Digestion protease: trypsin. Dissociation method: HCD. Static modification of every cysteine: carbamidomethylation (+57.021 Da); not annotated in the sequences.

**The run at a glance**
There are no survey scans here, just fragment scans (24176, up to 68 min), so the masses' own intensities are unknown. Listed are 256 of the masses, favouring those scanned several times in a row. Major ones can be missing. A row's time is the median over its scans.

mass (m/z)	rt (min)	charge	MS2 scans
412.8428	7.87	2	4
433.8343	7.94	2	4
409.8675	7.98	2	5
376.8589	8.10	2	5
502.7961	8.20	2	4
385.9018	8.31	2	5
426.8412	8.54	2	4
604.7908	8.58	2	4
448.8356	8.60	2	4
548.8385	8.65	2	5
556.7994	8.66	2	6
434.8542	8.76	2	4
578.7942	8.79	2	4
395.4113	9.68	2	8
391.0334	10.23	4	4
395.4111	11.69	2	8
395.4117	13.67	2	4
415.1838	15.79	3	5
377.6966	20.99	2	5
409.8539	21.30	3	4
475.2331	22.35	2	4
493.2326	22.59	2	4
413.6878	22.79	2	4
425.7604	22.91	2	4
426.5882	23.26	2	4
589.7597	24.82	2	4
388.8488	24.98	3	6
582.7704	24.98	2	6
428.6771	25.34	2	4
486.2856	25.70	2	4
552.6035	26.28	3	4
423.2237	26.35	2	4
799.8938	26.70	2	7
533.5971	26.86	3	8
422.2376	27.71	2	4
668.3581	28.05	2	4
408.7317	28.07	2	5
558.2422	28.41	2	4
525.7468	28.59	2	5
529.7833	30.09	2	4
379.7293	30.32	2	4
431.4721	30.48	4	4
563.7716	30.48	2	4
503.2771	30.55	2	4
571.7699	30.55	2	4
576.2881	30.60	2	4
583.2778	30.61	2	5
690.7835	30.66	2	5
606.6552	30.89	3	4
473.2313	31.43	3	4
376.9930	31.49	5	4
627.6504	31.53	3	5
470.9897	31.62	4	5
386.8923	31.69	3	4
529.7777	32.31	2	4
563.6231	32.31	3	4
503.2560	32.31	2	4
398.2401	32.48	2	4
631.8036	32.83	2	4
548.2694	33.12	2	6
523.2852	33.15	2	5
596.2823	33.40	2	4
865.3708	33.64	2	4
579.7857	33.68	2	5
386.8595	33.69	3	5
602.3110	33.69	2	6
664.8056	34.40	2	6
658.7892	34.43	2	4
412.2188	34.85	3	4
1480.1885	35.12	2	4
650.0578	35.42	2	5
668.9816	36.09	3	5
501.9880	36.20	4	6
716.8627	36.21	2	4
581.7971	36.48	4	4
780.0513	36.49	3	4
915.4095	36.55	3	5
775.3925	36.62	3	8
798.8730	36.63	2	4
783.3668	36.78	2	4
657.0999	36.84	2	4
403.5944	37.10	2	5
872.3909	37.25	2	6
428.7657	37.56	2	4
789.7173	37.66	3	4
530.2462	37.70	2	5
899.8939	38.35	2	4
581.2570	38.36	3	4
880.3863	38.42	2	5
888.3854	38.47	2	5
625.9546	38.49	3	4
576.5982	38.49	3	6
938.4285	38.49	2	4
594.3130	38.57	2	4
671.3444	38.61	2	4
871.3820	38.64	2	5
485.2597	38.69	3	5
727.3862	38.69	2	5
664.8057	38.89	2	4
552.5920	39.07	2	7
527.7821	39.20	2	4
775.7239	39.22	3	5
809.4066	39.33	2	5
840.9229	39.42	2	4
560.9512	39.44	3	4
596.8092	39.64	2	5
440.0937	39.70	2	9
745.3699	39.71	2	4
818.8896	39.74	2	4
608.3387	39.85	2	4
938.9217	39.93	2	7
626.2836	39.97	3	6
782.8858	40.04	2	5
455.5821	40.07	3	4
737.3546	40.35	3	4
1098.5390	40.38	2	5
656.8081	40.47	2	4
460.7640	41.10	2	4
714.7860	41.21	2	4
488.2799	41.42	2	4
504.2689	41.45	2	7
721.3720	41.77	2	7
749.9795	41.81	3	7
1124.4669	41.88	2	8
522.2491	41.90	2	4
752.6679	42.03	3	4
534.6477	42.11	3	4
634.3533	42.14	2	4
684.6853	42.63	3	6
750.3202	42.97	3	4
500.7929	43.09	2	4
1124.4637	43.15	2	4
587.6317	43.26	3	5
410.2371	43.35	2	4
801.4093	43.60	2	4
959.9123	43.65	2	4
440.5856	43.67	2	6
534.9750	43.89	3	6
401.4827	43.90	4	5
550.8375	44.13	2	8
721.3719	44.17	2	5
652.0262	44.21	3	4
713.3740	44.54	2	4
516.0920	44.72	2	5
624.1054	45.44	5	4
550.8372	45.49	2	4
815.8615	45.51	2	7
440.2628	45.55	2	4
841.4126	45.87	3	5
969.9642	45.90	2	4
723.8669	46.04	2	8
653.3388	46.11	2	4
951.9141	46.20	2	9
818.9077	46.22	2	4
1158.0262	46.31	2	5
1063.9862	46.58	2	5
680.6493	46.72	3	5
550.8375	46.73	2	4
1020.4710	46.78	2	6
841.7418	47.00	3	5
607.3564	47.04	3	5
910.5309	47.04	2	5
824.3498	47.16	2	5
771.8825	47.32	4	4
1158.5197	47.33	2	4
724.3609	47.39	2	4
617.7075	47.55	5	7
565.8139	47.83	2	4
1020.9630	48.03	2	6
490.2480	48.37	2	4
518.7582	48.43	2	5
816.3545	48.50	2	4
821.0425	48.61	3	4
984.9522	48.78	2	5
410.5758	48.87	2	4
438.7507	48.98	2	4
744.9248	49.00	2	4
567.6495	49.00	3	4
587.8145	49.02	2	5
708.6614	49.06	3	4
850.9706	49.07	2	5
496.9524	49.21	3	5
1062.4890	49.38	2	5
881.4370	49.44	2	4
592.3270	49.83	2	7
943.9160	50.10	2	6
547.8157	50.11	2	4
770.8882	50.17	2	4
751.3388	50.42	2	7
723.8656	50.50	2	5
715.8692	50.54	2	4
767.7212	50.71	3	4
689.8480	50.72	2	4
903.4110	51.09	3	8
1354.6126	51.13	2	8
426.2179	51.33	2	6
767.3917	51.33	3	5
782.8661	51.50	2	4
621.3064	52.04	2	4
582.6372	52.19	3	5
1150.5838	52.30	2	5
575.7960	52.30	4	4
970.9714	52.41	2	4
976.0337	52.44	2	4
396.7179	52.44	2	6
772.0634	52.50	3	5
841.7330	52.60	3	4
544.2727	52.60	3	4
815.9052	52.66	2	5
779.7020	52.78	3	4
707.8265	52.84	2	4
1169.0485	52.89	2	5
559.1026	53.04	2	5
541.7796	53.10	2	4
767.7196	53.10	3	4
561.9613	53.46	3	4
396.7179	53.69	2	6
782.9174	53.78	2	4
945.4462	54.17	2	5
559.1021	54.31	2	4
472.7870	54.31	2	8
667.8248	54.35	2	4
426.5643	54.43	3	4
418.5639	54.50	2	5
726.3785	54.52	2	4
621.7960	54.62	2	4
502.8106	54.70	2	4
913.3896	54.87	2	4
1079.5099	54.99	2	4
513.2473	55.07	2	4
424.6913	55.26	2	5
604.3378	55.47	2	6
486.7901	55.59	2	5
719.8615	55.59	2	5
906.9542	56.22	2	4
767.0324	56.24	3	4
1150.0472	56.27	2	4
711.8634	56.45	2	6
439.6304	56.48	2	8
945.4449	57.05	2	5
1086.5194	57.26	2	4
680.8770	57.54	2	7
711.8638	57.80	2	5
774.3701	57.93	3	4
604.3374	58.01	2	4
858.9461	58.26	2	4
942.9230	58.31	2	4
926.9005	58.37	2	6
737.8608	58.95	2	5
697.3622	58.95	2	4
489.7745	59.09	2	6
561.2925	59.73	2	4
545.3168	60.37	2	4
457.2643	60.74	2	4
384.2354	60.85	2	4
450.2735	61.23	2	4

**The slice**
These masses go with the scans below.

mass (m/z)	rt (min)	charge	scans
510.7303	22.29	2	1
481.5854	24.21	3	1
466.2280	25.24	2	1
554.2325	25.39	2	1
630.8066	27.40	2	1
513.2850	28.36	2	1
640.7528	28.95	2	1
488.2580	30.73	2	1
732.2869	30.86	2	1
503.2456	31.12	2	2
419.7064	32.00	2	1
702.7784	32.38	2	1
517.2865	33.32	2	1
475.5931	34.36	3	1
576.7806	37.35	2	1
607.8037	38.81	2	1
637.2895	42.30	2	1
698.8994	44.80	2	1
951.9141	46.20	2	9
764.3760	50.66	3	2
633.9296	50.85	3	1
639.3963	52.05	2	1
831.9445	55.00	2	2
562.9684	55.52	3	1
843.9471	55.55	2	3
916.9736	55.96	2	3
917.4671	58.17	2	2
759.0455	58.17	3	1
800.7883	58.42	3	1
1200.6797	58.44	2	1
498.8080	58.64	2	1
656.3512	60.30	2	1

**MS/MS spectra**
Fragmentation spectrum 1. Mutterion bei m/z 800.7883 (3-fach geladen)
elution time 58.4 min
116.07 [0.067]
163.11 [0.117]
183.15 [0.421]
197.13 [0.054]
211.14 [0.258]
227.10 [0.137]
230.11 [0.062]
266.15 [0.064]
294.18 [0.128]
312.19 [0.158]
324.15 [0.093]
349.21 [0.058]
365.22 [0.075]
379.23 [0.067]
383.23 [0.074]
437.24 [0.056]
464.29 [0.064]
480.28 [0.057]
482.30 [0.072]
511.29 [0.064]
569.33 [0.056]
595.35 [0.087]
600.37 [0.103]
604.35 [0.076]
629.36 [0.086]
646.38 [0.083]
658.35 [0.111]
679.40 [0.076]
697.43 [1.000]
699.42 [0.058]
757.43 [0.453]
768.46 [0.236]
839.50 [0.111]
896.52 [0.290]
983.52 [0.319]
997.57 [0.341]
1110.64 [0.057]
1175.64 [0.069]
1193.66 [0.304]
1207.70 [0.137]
Likeliest peptide: VPVSVFQPEPLPLTGAAPPALTAK
Reliability: very strong
Assignments: {"600.37": "y6", "697.43": "y7 +P", "349.21": "y7²⁺", "768.46": "y8 +A", "839.50": "y9 +A", "896.52": "y10 +G", "997.57": "y11 +T", "1110.64": "y12 +L", "1207.70": "y13 +P", "604.35": "y13²⁺", "197.13": "b2 +VP", "383.23": "b4 +VS", "482.30": "b5 +V", "629.36": "b6 +F", "757.43": "b7 +Q", "983.52": "b9 +PE", "1193.66": "b11 +PL", "595.35": "y13-H2O²⁺", "365.22": "b4-H2O", "464.29": "b5-H2O", "1175.64": "b11-H2O", "183.15": "internal PL-CO", "211.14": "internal PL", "227.10": "internal PE", "230.11": "internal TGA", "266.15": "internal APP", "294.18": "internal PLT-H2O", "312.19": "internal PLT", "324.15": "internal PEP", "437.24": "internal PEPL", "480.28": "internal PPALT", "511.29": "internal PLTGAA", "658.35": "internal PVSVFQ"}

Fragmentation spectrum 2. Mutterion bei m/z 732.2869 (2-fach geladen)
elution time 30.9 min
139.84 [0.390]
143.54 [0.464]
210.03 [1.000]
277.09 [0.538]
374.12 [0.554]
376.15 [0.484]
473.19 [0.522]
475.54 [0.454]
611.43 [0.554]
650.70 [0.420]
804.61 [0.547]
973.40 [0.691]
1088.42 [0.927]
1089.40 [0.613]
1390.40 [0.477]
Likeliest peptide: M[+15.9949]EVDYSATCDEK
Reliability: strong
Assignments: {"973.40": "y8", "1088.42": "y9 +D", "277.09": "b2 +M[+15.9949]E", "376.15": "b3 +V"}

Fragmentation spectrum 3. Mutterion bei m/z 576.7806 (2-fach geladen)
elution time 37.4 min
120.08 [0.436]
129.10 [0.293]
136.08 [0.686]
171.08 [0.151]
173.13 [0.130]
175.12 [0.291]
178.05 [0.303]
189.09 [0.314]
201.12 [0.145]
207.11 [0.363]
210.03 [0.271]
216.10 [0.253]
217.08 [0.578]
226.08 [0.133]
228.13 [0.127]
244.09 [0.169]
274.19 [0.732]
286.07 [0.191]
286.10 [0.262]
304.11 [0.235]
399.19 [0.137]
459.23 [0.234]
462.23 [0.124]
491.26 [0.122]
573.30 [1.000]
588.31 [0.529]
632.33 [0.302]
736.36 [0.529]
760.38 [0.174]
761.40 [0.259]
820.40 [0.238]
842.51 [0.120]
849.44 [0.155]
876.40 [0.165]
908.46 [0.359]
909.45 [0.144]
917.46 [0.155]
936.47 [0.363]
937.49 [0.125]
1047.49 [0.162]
Likeliest peptide: SESLYPSDVR
Reliability: very strong
Assignments: {"175.12": "y1 +R", "274.19": "y2 +V", "573.30": "y5 +PSD", "736.36": "y6 +Y", "849.44": "y7 +L", "936.47": "y8 +S", "217.08": "b2 +SE", "304.11": "b3 +S", "286.10": "b3-H2O", "399.19": "b4-H2O", "189.09": "a2", "173.13": "internal SL-CO", "201.12": "internal SL", "136.08": "immonium Y"}
Probable co-eluting peptide: GGLYGGPSYCGAPTSQR (3+), giving b3 228.13, y4 491.26, y5 588.31, y8 876.40

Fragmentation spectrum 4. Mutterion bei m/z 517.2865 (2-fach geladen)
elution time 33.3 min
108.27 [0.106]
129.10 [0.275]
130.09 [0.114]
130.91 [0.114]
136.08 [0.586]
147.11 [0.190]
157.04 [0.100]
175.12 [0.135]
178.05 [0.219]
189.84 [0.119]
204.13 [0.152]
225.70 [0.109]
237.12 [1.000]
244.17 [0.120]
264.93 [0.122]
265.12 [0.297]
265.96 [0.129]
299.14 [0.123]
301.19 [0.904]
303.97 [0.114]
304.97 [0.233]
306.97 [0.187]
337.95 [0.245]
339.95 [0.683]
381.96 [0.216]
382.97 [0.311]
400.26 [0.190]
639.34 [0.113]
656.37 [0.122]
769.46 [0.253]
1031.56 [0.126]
Likeliest peptide: TYIQQVPGK
Reliability: very strong
Assignments: {"147.11": "y1 +K", "204.13": "y2 +G", "301.19": "y3 +P", "400.26": "y4 +V", "656.37": "y6 +QQ", "769.46": "y7 +I", "265.12": "b2 +TY", "129.10": "y1-H2O", "130.09": "y1-NH3", "639.34": "y6-NH3", "237.12": "a2", "136.08": "immonium Y"}

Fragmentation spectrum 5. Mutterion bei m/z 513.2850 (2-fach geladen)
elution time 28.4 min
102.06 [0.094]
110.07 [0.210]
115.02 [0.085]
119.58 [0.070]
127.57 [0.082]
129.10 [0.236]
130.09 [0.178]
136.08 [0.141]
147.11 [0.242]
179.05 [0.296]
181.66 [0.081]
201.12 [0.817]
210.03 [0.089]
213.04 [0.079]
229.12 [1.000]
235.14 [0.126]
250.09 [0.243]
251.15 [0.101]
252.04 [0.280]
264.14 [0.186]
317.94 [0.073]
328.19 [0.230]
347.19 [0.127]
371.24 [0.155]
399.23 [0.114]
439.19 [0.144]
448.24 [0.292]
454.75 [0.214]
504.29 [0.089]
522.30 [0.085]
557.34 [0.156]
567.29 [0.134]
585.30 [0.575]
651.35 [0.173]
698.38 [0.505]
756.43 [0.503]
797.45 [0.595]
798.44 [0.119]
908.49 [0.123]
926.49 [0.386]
Likeliest peptide: VEVLHTAEK
Reliability: very strong
Assignments: {"147.11": "y1 +K", "347.19": "y3 +AE", "448.24": "y4 +T", "585.30": "y5 +H", "698.38": "y6 +L", "797.45": "y7 +V", "399.23": "y7²⁺", "926.49": "y8 +E", "229.12": "b2 +VE", "328.19": "b3 +V", "129.10": "y1-H2O", "130.09": "y1-NH3", "567.29": "y5-H2O", "908.49": "y8-H2O", "454.75": "y8-H2O²⁺", "201.12": "a2", "504.29": "precursor-H2O²⁺", "251.15": "internal LH", "439.19": "internal HTAE", "102.06": "immonium E", "110.07": "immonium H"}

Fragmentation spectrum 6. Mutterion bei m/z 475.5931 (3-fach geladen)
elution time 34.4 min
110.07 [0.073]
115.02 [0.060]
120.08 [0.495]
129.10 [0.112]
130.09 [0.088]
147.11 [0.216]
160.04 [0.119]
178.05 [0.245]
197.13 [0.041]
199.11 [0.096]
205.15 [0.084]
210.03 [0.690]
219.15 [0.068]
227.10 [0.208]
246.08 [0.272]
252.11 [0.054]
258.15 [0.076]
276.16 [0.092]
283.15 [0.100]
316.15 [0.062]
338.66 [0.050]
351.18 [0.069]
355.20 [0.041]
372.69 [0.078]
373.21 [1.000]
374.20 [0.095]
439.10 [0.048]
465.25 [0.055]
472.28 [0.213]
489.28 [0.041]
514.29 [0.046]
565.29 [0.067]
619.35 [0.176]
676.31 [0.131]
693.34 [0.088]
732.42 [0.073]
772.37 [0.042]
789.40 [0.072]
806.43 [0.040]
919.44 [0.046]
Likeliest peptide: VNHR[+0.9840]GQLFVPEK
Reliability: strong
Assignments: {"147.11": "y1 +K", "276.16": "y2 +E", "373.21": "y3 +P", "472.28": "y4 +V", "619.35": "y5 +F", "732.42": "y6 +L", "351.18": "b3 +VNH", "565.29": "b5 +R[+0.9840]G", "283.15": "b5²⁺", "693.34": "b6 +Q", "806.43": "b7 +L", "129.10": "y1-H2O", "130.09": "y1-NH3", "258.15": "y2-H2O", "355.20": "y3-H2O", "676.31": "b6-NH3", "338.66": "b6-NH3²⁺", "789.40": "b7-NH3", "197.13": "internal VP", "199.11": "internal PE-CO", "227.10": "internal PE", "252.11": "internal NH", "110.07": "immonium H", "120.08": "immonium F"}

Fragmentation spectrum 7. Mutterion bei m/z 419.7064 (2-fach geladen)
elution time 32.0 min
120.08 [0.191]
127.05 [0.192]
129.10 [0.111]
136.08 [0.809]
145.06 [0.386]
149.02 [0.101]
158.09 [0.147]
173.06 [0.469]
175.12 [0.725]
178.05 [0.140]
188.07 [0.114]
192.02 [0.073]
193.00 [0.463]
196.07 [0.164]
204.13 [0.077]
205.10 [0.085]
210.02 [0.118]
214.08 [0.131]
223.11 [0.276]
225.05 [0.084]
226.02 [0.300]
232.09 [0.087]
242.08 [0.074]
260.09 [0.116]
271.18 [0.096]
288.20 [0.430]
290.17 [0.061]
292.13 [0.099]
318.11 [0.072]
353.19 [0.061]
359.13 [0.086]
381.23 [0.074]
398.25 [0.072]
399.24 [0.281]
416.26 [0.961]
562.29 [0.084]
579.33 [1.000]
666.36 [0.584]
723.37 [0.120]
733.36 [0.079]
Likeliest peptide: DGSYQLR
Reliability: very strong
Assignments: {"175.12": "y1 +R", "288.20": "y2 +L", "416.26": "y3 +Q", "579.33": "y4 +Y", "290.17": "y4²⁺", "666.36": "y5 +S", "723.37": "y6 +G", "173.06": "b2 +DG", "260.09": "b3 +S", "158.09": "y1-NH3", "271.18": "y2-NH3", "398.25": "y3-H2O", "399.24": "y3-NH3", "562.29": "y4-NH3", "353.19": "y6-H2O²⁺", "242.08": "b3-H2O", "145.06": "a2", "232.09": "a3", "292.13": "internal YQ", "136.08": "immonium Y"}

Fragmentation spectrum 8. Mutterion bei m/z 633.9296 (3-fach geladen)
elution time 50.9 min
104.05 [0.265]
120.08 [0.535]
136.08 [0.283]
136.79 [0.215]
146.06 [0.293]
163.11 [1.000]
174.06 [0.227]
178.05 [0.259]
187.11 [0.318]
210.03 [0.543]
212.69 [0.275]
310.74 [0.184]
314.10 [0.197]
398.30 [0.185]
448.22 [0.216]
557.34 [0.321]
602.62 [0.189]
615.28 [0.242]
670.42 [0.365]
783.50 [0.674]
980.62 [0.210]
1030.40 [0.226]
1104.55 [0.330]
Likeliest peptide: no reliable match

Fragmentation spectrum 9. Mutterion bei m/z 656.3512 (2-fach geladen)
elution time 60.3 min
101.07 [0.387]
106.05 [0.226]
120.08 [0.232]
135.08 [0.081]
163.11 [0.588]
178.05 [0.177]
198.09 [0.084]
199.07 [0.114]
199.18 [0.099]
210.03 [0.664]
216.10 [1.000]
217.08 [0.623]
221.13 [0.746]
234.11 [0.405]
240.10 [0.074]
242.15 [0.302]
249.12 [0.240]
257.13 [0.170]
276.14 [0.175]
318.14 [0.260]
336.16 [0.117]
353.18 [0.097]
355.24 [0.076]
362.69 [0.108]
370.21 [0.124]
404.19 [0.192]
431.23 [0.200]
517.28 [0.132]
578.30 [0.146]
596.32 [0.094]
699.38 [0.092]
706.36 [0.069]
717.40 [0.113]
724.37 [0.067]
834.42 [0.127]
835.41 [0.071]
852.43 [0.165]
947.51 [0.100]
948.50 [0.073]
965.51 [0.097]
Likeliest peptide: TFSLFQQLIQS
Reliability: very strong
Assignments: {"106.05": "y1 +S", "234.11": "y2 +Q", "249.12": "b2 +TF", "336.16": "b3 +S", "596.32": "b5 +LF", "724.37": "b6 +Q", "852.43": "b7 +Q", "965.51": "b8 +L", "216.10": "y2-H2O", "217.08": "y2-NH3", "318.14": "b3-H2O", "431.23": "b4-H2O", "578.30": "b5-H2O", "706.36": "b6-H2O", "834.42": "b7-H2O", "835.41": "b7-NH3", "947.51": "b8-H2O", "221.13": "a2", "242.15": "internal QL", "257.13": "internal QQ", "276.14": "internal FQ", "355.24": "internal QLI", "370.21": "internal QQL", "404.19": "internal FQQ", "517.28": "internal LFQQ", "101.07": "immonium Q", "120.08": "immonium F"}

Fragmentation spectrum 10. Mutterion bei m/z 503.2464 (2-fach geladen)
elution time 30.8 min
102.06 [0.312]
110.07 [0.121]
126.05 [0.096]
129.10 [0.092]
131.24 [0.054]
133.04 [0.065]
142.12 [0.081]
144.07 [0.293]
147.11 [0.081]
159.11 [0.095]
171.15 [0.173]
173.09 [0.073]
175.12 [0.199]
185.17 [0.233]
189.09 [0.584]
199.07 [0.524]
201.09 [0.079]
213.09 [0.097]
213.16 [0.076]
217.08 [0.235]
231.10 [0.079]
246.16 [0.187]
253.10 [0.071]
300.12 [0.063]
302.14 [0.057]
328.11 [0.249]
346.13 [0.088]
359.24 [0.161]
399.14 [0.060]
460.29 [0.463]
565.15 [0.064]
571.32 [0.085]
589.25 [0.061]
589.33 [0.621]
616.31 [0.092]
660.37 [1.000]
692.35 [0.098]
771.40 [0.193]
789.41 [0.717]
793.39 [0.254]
Likeliest peptide: DTEAETIAR
Reliability: very strong
Assignments: {"175.12": "y1 +R", "246.16": "y2 +A", "359.24": "y3 +I", "460.29": "y4 +T", "589.33": "y5 +E", "660.37": "y6 +A", "789.41": "y7 +E", "217.08": "b2 +DT", "346.13": "b3 +E", "571.32": "y5-H2O", "771.40": "y7-H2O", "199.07": "b2-H2O", "328.11": "b3-H2O", "189.09": "a2", "173.09": "internal EA-CO", "201.09": "internal EA", "213.09": "internal TE-H2O", "231.10": "internal TE", "302.14": "internal TEA", "102.06": "immonium E"}

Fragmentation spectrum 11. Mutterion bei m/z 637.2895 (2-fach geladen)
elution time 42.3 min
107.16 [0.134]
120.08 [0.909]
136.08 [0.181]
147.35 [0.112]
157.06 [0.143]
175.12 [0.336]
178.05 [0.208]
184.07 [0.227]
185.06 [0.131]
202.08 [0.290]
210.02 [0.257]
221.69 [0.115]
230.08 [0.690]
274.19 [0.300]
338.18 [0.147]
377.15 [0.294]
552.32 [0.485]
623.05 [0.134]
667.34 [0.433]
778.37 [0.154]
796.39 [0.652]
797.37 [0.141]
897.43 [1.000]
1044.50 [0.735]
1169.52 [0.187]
Likeliest peptide: NDFTEDTIYR
Reliability: very strong
Assignments: {"175.12": "y1 +R", "338.18": "y2 +Y", "552.32": "y4 +TI", "667.34": "y5 +D", "796.39": "y6 +E", "897.43": "y7 +T", "1044.50": "y8 +F", "230.08": "b2 +ND", "377.15": "b3 +F", "778.37": "y6-H2O", "202.08": "a2", "120.08": "immonium F", "136.08": "immonium Y"}

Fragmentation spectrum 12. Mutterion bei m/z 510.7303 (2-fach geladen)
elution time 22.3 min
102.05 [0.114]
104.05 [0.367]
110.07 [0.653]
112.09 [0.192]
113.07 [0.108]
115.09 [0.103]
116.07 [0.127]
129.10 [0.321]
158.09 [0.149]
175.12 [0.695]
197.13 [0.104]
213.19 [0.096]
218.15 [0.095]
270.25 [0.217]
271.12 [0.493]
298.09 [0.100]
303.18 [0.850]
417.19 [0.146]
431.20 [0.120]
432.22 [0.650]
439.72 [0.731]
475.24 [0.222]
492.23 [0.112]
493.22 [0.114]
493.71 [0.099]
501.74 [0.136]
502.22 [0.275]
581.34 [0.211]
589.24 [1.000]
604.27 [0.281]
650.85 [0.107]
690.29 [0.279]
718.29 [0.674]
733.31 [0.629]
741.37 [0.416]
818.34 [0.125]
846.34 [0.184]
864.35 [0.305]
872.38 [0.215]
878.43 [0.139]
Likeliest peptide: MREGDEQR
Reliability: very strong
Assignments: {"175.12": "y1 +R", "303.18": "y2 +Q", "432.22": "y3 +E", "604.27": "y5 +GD", "733.31": "y6 +E", "417.19": "b3 +MRE", "589.24": "b5 +GD", "718.29": "b6 +E", "846.34": "b7 +Q", "158.09": "y1-NH3", "872.38": "y7-NH3", "271.12": "b2-NH3", "690.29": "a6", "502.22": "precursor-NH3²⁺", "102.05": "immonium E", "104.05": "immonium M", "112.09": "immonium R-NH3"}

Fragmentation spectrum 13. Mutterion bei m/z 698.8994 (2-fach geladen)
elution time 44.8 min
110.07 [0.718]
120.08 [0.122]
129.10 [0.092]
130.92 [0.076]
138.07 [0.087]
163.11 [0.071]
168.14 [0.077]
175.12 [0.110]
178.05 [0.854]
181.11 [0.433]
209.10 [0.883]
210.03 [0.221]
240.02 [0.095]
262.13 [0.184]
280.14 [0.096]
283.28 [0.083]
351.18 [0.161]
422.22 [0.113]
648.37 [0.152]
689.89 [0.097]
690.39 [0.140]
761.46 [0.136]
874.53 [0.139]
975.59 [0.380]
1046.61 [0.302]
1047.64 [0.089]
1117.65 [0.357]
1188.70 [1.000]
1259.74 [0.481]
Likeliest peptide: HAAAATLLTTLASR
Reliability: very strong
Assignments: {"175.12": "y1 +R", "648.37": "y6", "761.46": "y7 +L", "874.53": "y8 +L", "975.59": "y9 +T", "1046.61": "y10 +A", "1117.65": "y11 +A", "1188.70": "y12 +A", "1259.74": "y13 +A", "209.10": "b2 +HA", "280.14": "b3 +A", "351.18": "b4 +A", "422.22": "b5 +A", "262.13": "b3-H2O", "181.11": "a2", "689.89": "precursor-H2O²⁺", "690.39": "precursor-NH3²⁺", "110.07": "immonium H"}

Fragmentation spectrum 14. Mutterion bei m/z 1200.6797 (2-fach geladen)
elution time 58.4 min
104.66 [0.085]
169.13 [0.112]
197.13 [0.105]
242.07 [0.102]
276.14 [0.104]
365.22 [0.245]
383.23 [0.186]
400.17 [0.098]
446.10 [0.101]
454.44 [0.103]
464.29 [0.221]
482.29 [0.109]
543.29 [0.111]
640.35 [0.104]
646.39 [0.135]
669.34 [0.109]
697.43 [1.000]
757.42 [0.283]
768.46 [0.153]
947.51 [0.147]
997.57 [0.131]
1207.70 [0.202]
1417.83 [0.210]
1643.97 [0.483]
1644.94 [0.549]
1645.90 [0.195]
The same neutral mass as scan 1, at another charge and at about the same time. The peaks in common include that scan's b2, b4, b5, b7, y7, y8, y11 and y13.
Likeliest peptide: VPVSVFQPEPLPLTGAAPPALTAK
Reliability: strong
Assignments: {"697.43": "y7", "768.46": "y8 +A", "997.57": "y11 +TGA", "1207.70": "y13 +PL", "1417.83": "y15 +PL", "1643.97": "y17 +PE", "197.13": "b2 +VP", "383.23": "b4 +VS", "482.29": "b5 +V", "757.42": "b7 +FQ", "365.22": "b4-H2O", "464.29": "b5-H2O", "169.13": "a2", "276.14": "internal FQ"}

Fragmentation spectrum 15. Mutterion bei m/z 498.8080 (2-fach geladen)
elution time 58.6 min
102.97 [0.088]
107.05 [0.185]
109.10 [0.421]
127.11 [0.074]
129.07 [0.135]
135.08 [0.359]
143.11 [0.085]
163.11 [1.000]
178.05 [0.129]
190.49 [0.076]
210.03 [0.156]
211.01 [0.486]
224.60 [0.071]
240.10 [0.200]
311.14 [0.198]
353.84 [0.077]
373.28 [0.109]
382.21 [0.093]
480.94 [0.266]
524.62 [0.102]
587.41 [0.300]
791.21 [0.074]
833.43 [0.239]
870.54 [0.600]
Likeliest peptide: [-17.0265]-QQAVTLLLK
Reliability: strong
Assignments: {"373.28": "y3 +LLK", "587.41": "y5 +TL", "240.10": "b2 +[-17.0265]-QQ", "311.14": "b3 +A"}

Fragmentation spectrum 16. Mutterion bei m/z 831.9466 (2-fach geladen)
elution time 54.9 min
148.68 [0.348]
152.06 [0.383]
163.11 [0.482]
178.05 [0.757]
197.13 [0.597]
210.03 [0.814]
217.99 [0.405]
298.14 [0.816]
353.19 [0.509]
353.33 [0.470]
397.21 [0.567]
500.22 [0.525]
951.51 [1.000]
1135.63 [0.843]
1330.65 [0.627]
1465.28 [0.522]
Likeliest peptide: VPAEMALGAYEIVATK
Reliability: strong
Assignments: {"951.51": "y9", "1135.63": "y11 +AL", "197.13": "b2 +VP", "397.21": "b4 +AE", "298.14": "internal PAE", "500.22": "internal PAEMA"}

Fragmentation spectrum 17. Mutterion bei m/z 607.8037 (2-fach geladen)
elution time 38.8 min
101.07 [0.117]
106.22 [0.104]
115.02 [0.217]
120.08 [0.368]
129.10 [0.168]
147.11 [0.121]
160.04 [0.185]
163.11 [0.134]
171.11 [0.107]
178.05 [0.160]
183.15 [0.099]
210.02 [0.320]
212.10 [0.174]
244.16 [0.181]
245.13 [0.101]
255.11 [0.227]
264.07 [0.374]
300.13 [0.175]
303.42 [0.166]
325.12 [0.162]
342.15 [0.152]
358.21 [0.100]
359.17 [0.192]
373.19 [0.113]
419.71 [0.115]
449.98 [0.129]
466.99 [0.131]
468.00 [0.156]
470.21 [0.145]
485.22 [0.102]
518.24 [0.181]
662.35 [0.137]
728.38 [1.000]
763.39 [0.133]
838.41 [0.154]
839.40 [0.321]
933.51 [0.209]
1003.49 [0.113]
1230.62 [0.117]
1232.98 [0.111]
Likeliest peptide: NPFQPICNPK
Reliability: very strong
Assignments: {"147.11": "y1 +K", "244.16": "y2 +P", "358.21": "y3 +N", "518.24": "y4 +C", "728.38": "y6 +PI", "1003.49": "y8 +FQ", "212.10": "b2 +NP", "359.17": "b3 +F", "129.10": "y1-H2O", "342.15": "b3-NH3", "470.21": "b4-NH3", "839.40": "b7-H2O", "245.13": "internal PF", "485.22": "internal PICN", "101.07": "immonium Q", "120.08": "immonium F"}

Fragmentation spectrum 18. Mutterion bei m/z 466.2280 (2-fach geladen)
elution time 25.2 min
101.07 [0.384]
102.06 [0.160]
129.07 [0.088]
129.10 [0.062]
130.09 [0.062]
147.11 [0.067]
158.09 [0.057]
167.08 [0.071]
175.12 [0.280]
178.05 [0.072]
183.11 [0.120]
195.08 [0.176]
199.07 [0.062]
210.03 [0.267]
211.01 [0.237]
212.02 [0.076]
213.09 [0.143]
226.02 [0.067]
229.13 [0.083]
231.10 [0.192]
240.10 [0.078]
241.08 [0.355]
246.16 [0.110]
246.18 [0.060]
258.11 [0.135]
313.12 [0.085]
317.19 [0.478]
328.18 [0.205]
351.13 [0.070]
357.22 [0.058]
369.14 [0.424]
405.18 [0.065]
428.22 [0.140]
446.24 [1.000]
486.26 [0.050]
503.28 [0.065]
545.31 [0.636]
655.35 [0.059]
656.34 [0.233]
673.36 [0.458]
Likeliest peptide: EEQVEAAR
Reliability: very strong
Assignments: {"175.12": "y1 +R", "246.16": "y2 +A", "317.19": "y3 +A", "446.24": "y4 +E", "545.31": "y5 +V", "673.36": "y6 +Q", "158.09": "y1-NH3", "229.13": "y2-NH3", "428.22": "y4-H2O", "655.35": "y6-H2O", "656.34": "y6-NH3", "328.18": "y6-H2O²⁺", "241.08": "b2-H2O", "369.14": "b3-H2O", "102.06": "a1", "231.10": "a2", "240.10": "internal EQ-H2O", "258.11": "internal EQ", "101.07": "immonium Q"}

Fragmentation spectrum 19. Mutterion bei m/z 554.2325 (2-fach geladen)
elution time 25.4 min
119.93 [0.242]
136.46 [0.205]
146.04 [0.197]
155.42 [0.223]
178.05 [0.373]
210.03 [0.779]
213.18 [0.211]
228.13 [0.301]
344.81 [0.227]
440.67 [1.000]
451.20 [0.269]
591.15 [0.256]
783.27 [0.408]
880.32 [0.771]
Likeliest peptide: LNPGCDSCGK
Reliability: strong
Assignments: {"451.20": "y4", "783.27": "y7 +GCD", "880.32": "y8 +P", "440.67": "y8²⁺", "228.13": "b2 +LN"}

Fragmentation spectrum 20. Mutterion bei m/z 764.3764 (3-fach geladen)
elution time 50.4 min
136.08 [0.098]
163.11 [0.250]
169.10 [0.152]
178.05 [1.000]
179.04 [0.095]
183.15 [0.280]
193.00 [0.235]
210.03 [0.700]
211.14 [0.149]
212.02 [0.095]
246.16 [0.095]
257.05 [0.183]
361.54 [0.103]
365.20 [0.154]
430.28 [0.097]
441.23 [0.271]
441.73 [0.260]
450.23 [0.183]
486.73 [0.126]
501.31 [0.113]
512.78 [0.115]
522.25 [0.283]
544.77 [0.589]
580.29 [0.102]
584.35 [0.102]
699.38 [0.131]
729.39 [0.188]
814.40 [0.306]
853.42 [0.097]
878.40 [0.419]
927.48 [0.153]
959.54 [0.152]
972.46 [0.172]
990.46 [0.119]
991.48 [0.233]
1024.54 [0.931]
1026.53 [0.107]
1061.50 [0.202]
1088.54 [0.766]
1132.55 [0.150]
Likeliest peptide: APVYGLQCTAAAPLDDM[+15.9949]AALAR
Reliability: very strong
Assignments: {"246.16": "y2 +AR", "430.28": "y4 +AL", "501.31": "y5 +A", "878.40": "y8 +DDM[+15.9949]", "991.48": "y9 +L", "1088.54": "y10 +P", "544.77": "y10²⁺", "580.29": "y11²⁺ +A", "169.10": "b2 +AP", "729.39": "b7", "990.46": "b9 +CT", "1061.50": "b10 +A", "1132.55": "b11 +A", "584.35": "y6-CH4SO", "699.38": "y7-CH4SO", "814.40": "y8-CH4SO", "927.48": "y9-CH4SO", "1024.54": "y10-CH4SO", "512.78": "y10-CH4SO²⁺", "972.46": "b9-H2O", "136.08": "immonium Y"}

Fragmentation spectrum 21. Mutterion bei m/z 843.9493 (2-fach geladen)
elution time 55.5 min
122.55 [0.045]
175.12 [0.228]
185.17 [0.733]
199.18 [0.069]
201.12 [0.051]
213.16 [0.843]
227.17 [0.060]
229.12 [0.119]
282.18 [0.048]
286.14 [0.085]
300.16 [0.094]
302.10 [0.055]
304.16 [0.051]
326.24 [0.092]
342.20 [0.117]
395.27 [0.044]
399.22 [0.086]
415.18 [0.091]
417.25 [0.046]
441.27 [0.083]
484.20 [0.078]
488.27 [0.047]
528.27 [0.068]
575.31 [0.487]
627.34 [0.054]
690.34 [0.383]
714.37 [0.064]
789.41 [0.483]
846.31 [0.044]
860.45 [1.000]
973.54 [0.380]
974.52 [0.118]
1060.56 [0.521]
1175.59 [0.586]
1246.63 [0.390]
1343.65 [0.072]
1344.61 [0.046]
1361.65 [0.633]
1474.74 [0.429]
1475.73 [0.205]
Likeliest peptide: VLLDADSLAVDSALER
Reliability: very strong
Assignments: {"175.12": "y1 +R", "304.16": "y2 +E", "417.25": "y3 +L", "575.31": "y5 +SA", "690.34": "y6 +D", "789.41": "y7 +V", "860.45": "y8 +A", "973.54": "y9 +L", "1060.56": "y10 +S", "1175.59": "y11 +D", "1246.63": "y12 +A", "1361.65": "y13 +D", "1474.74": "y14 +L", "213.16": "b2 +VL", "326.24": "b3 +L", "441.27": "b4 +D", "627.34": "b6 +AD", "714.37": "b7 +S", "1343.65": "y13-H2O", "185.17": "a2", "199.18": "internal LL-CO", "201.12": "internal SL", "227.17": "internal LL", "229.12": "internal LD", "286.14": "internal AVD", "300.16": "internal LDA", "302.10": "internal DAD", "342.20": "internal LLD", "399.22": "internal LAVD"}

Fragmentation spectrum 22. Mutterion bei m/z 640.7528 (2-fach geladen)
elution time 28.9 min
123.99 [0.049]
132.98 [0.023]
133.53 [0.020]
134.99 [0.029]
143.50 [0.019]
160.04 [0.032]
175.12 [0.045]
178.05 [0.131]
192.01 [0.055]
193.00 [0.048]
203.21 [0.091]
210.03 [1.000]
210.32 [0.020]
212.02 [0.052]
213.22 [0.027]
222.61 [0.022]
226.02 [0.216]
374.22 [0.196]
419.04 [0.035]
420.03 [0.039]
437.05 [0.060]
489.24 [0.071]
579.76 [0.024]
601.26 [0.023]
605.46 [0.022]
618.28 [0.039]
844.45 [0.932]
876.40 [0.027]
Likeliest peptide: no confident match

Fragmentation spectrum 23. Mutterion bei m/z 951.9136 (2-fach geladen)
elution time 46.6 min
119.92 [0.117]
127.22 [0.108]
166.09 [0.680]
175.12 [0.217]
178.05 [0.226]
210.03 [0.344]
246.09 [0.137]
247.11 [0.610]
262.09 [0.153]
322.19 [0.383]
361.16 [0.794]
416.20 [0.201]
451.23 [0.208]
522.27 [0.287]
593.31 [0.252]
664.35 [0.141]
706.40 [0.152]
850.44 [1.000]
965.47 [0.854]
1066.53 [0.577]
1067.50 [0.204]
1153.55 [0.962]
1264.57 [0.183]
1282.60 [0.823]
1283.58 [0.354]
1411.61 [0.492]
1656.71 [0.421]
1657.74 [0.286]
Likeliest peptide: VM[+15.9949]NMEESNNGSLSAEFK
Reliability: strong
Assignments: {"1066.53": "y10", "1153.55": "y11 +S", "1282.60": "y12 +E", "1656.71": "y15 +NME", "247.11": "b2 +VM[+15.9949]", "361.16": "b3 +N", "1264.57": "y12-H2O", "246.09": "internal NM", "262.09": "internal M[+15.9949]N"}

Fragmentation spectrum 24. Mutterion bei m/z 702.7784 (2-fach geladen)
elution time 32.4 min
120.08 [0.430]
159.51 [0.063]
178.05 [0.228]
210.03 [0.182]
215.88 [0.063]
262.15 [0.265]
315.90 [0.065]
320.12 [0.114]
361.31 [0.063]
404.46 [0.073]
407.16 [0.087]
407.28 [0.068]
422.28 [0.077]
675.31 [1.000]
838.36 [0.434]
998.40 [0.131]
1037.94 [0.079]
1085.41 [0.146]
Likeliest peptide: none found

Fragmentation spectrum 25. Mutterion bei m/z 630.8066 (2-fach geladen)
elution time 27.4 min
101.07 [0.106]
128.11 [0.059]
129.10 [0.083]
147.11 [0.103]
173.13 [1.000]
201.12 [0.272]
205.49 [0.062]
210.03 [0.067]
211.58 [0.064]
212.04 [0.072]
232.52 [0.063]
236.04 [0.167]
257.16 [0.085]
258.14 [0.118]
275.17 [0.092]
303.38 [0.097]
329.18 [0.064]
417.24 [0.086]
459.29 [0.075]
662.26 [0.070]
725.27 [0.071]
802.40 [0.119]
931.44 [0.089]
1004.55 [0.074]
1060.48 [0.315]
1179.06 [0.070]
Likeliest peptide: TVEENNDAIQK
Reliability: very strong
Assignments: {"147.11": "y1 +K", "275.17": "y2 +Q", "459.29": "y4 +AI", "802.40": "y7 +NND", "931.44": "y8 +E", "1060.48": "y9 +E", "201.12": "b2 +TV", "129.10": "y1-H2O", "257.16": "y2-H2O", "258.14": "y2-NH3", "173.13": "a2", "101.07": "immonium Q"}

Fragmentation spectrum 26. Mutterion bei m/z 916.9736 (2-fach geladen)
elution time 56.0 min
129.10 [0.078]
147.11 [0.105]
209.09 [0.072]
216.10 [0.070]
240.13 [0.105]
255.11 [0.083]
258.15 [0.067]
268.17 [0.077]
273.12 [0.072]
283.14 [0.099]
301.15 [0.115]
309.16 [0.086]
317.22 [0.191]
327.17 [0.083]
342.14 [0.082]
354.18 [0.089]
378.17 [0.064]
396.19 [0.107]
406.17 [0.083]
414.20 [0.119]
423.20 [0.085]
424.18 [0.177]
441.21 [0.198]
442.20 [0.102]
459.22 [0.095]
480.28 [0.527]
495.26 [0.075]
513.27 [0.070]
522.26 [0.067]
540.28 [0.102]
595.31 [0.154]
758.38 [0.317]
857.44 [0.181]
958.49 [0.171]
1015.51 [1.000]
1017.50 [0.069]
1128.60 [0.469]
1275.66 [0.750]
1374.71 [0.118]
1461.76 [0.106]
Likeliest peptide: VGTNSVFLGTVYDYGIK
Reliability: very strong
Assignments: {"147.11": "y1 +K", "317.22": "y3 +GI", "480.28": "y4 +Y", "595.31": "y5 +D", "758.38": "y6 +Y", "857.44": "y7 +V", "958.49": "y8 +T", "1015.51": "y9 +G", "1128.60": "y10 +L", "1275.66": "y11 +F", "1374.71": "y12 +V", "1461.76": "y13 +S", "258.15": "b3 +VGT", "459.22": "b5 +NS", "240.13": "b3-H2O", "354.18": "b4-H2O", "441.21": "b5-H2O", "442.20": "b5-NH3", "540.28": "b6-H2O", "129.10": "a2", "216.10": "internal TN", "255.11": "internal GTN-H2O", "273.12": "internal GTN", "283.14": "internal NSV-H2O", "301.15": "internal NSV"}

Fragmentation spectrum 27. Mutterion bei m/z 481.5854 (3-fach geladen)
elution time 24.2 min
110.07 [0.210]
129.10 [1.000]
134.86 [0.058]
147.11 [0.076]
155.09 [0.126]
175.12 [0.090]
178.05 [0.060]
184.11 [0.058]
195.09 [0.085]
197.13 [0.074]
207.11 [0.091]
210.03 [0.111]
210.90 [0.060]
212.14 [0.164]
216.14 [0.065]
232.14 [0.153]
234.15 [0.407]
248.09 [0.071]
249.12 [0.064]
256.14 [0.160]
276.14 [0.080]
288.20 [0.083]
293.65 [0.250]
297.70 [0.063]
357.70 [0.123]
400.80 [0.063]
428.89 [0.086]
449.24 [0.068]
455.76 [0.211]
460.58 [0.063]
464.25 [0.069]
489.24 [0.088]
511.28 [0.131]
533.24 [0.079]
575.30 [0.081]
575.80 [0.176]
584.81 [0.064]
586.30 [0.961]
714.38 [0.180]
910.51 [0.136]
Likeliest peptide: M[+15.9949]KQEPVKPQEGR
Reliability: very strong
Assignments: {"175.12": "y1 +R", "232.14": "y2 +G", "489.24": "y4 +QE", "586.30": "y5 +P", "293.65": "y5²⁺", "714.38": "y6 +K", "357.70": "y6²⁺", "910.51": "y8 +PV", "455.76": "y8²⁺", "276.14": "b2 +M[+15.9949]K", "533.24": "b4 +QE", "511.28": "y9-H2O²⁺", "575.30": "y10-H2O²⁺", "575.80": "y10-NH3²⁺", "212.14": "b2-CH4SO", "197.13": "internal PV"}

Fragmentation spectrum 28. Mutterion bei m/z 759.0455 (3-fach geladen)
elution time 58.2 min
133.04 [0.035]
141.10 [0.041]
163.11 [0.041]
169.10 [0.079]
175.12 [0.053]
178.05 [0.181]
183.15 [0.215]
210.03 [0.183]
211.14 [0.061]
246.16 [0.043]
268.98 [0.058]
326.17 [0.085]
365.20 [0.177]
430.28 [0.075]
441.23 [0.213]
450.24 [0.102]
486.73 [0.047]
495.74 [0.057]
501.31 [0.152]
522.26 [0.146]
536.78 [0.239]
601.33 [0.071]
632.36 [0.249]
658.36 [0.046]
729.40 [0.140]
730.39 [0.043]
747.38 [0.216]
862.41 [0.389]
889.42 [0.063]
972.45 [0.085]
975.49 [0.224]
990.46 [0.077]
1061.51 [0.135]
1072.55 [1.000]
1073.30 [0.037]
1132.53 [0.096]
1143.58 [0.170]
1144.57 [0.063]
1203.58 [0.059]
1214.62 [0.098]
Relative to scan 20, this peptide measures about 15.99 Da lighter. Shared peaks include scan 20's b2, b7, b9, b10, b11, y2, y4 and y5. Shifted by that mass, divided by the ion's charge: scan 20's y8 to 862.41, y9 to 975.49, y10 to 1072.55, y10²⁺ to 536.78.
Likeliest peptide: APVYGLQCTAAAPLDDMAALAR
Reliability: very strong
Assignments: {"175.12": "y1 +R", "246.16": "y2 +A", "430.28": "y4 +AL", "501.31": "y5 +A", "632.36": "y6 +M", "747.38": "y7 +D", "862.41": "y8 +D", "975.49": "y9 +L", "1072.55": "y10 +P", "536.78": "y10²⁺", "1143.58": "y11 +A", "1214.62": "y12 +A", "169.10": "b2 +AP", "601.33": "b6", "729.40": "b7 +Q", "889.42": "b8 +C", "990.46": "b9 +T", "1061.51": "b10 +A", "1132.53": "b11 +A", "1203.58": "b12 +A", "972.45": "b9-H2O", "141.10": "a2", "183.15": "internal PL-CO", "211.14": "internal PL", "326.17": "internal PLD", "658.36": "internal PVYGLQ", "133.04": "immonium C(cam)"}

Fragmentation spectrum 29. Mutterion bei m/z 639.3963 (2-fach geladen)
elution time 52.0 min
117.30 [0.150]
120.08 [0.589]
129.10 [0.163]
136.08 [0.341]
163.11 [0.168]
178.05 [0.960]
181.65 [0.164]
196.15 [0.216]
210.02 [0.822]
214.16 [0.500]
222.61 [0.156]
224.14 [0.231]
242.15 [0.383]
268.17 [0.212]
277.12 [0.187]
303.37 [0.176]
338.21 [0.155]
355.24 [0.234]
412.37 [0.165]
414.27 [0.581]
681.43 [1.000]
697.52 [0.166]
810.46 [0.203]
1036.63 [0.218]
Likeliest peptide: QLLLEPGLPAVK
Reliability: weak
Competing matches: QLLLEPGIPAVK [weak]
The sequence fits with Ile and with Leu.
Assignments for the leading candidate: {"414.27": "y4", "681.43": "y7 +PGL", "810.46": "y8 +E", "1036.63": "y10 +LL", "242.15": "b2 +QL", "355.24": "b3 +L", "129.10": "y1-H2O", "224.14": "b2-H2O", "338.21": "b3-NH3", "214.16": "a2", "268.17": "internal PGL"}

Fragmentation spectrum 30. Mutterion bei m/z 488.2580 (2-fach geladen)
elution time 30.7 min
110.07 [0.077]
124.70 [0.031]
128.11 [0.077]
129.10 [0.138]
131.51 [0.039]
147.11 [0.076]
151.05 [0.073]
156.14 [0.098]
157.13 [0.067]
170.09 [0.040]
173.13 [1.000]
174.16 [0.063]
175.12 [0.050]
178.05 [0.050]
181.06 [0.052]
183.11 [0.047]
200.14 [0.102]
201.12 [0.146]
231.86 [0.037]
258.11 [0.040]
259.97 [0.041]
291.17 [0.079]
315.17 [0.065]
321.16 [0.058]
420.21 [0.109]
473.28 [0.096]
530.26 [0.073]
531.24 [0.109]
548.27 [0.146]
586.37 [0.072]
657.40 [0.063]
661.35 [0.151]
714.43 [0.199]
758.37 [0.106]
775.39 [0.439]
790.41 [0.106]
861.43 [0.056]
Likeliest peptide: SLNIQEGSK
Reliability: very strong
Assignments: {"147.11": "y1 +K", "291.17": "y3 +GS", "420.21": "y4 +E", "548.27": "y5 +Q", "661.35": "y6 +I", "775.39": "y7 +N", "201.12": "b2 +SL", "315.17": "b3 +N", "129.10": "y1-H2O", "530.26": "y5-H2O", "531.24": "y5-NH3", "758.37": "y7-NH3", "183.11": "b2-H2O", "173.13": "a2", "258.11": "internal QE"}

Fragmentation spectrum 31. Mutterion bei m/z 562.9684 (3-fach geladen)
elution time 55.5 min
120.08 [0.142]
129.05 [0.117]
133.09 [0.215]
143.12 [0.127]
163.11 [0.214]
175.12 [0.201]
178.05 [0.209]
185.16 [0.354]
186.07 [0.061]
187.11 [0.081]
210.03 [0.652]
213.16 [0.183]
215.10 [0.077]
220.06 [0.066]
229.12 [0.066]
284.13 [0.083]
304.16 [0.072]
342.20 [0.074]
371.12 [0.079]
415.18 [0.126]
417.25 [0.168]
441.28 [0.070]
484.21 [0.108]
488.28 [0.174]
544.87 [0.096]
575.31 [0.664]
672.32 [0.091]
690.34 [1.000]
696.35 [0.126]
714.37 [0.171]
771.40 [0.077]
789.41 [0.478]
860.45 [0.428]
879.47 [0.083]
The same neutral mass as scan 21, in a different charge state and at about the same time. Shared peaks include that scan's b7, y1, y2, y3, y5, y6, y7 and y8.
Likeliest peptide: VLLDADSLAVDSALER
Reliability: very strong
Assignments: {"175.12": "y1 +R", "304.16": "y2 +E", "417.25": "y3 +L", "488.28": "y4 +A", "575.31": "y5 +S", "690.34": "y6 +D", "789.41": "y7 +V", "860.45": "y8 +A", "213.16": "b2 +VL", "714.37": "b7", "771.40": "y7-H2O", "696.35": "b7-H2O", "185.16": "a2", "187.11": "internal VD-CO", "215.10": "internal VD", "229.12": "internal LD", "342.20": "internal LLD"}

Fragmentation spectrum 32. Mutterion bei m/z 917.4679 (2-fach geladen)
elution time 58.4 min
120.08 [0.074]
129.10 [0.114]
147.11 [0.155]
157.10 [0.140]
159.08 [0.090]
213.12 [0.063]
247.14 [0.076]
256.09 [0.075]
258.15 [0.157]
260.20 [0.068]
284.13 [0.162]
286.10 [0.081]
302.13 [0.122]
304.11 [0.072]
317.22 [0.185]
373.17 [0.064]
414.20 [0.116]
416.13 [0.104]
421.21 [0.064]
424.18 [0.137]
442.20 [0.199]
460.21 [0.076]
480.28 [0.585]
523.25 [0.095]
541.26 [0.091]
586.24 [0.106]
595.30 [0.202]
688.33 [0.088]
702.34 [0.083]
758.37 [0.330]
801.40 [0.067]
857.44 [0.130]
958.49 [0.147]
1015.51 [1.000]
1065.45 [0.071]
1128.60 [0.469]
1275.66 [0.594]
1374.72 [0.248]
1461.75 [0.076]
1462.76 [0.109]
Against scan 26, this peptide measures about 0.99 Da heavier. Recurring here: scan 26's y6, y7, y8, y9, y10, y11, y12 and y13. Shifted by that mass: that scan's b5 to 460.21.
Likeliest peptide: VGTN[+0.9840]SVFLGTVYDYGIK
Reliability: very strong
Assignments: {"147.11": "y1 +K", "260.20": "y2 +I", "317.22": "y3 +G", "480.28": "y4 +Y", "595.30": "y5 +D", "758.37": "y6 +Y", "857.44": "y7 +V", "958.49": "y8 +T", "1015.51": "y9 +G", "1128.60": "y10 +L", "1275.66": "y11 +F", "1374.72": "y12 +V", "1461.75": "y13 +S", "157.10": "b2 +VG", "258.15": "b3 +T", "373.17": "b4 +N[+0.9840]", "460.21": "b5 +S", "442.20": "b5-H2O", "541.26": "b6-H2O", "688.33": "b7-H2O", "801.40": "b8-H2O", "129.10": "a2", "159.08": "internal GT", "247.14": "internal VF", "284.13": "internal N[+0.9840]SV-H2O", "286.10": "internal TN[+0.9840]S-H2O", "302.13": "internal N[+0.9840]SV", "304.11": "internal TN[+0.9840]S", "421.21": "internal GTVY", "120.08": "immonium F", "1462.76": "y13 M+1"}

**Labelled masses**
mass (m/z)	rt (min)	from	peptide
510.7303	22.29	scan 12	MREGDEQR
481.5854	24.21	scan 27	M[+15.9949]KQEPVKPQEGR
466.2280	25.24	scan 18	EEQVEAAR
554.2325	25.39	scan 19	LNPGCDSCGK
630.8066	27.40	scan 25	TVEENNDAIQK
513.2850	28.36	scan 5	VEVLHTAEK
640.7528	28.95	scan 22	not assigned
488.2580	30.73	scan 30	SLNIQEGSK
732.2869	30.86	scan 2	M[+15.9949]EVDYSATCDEK
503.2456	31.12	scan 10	DTEAETIAR
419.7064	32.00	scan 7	DGSYQLR
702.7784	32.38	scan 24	not assigned
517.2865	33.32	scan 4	TYIQQVPGK
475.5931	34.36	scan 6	VNHR[+0.9840]GQLFVPEK
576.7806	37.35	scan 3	SESLYPSDVR
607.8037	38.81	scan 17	NPFQPICNPK
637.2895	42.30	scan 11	NDFTEDTIYR
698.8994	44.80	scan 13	HAAAATLLTTLASR
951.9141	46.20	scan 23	VM[+15.9949]NMEESNNGSLSAEFK
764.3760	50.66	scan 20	APVYGLQCTAAAPLDDM[+15.9949]AALAR
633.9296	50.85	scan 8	not assigned
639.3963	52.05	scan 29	QLLLEPGLPAVK (I or L uncertain)
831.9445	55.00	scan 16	VPAEMALGAYEIVATK
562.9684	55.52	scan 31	VLLDADSLAVDSALER
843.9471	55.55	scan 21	VLLDADSLAVDSALER
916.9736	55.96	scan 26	VGTNSVFLGTVYDYGIK
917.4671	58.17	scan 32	VGTN[+0.9840]SVFLGTVYDYGIK
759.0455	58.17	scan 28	APVYGLQCTAAAPLDDMAALAR
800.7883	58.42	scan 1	VPVSVFQPEPLPLTGAAPPALTAK
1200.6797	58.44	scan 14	VPVSVFQPEPLPLTGAAPPALTAK
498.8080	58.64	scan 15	[-17.0265]-QQAVTLLLK
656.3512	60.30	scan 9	TFSLFQQLIQS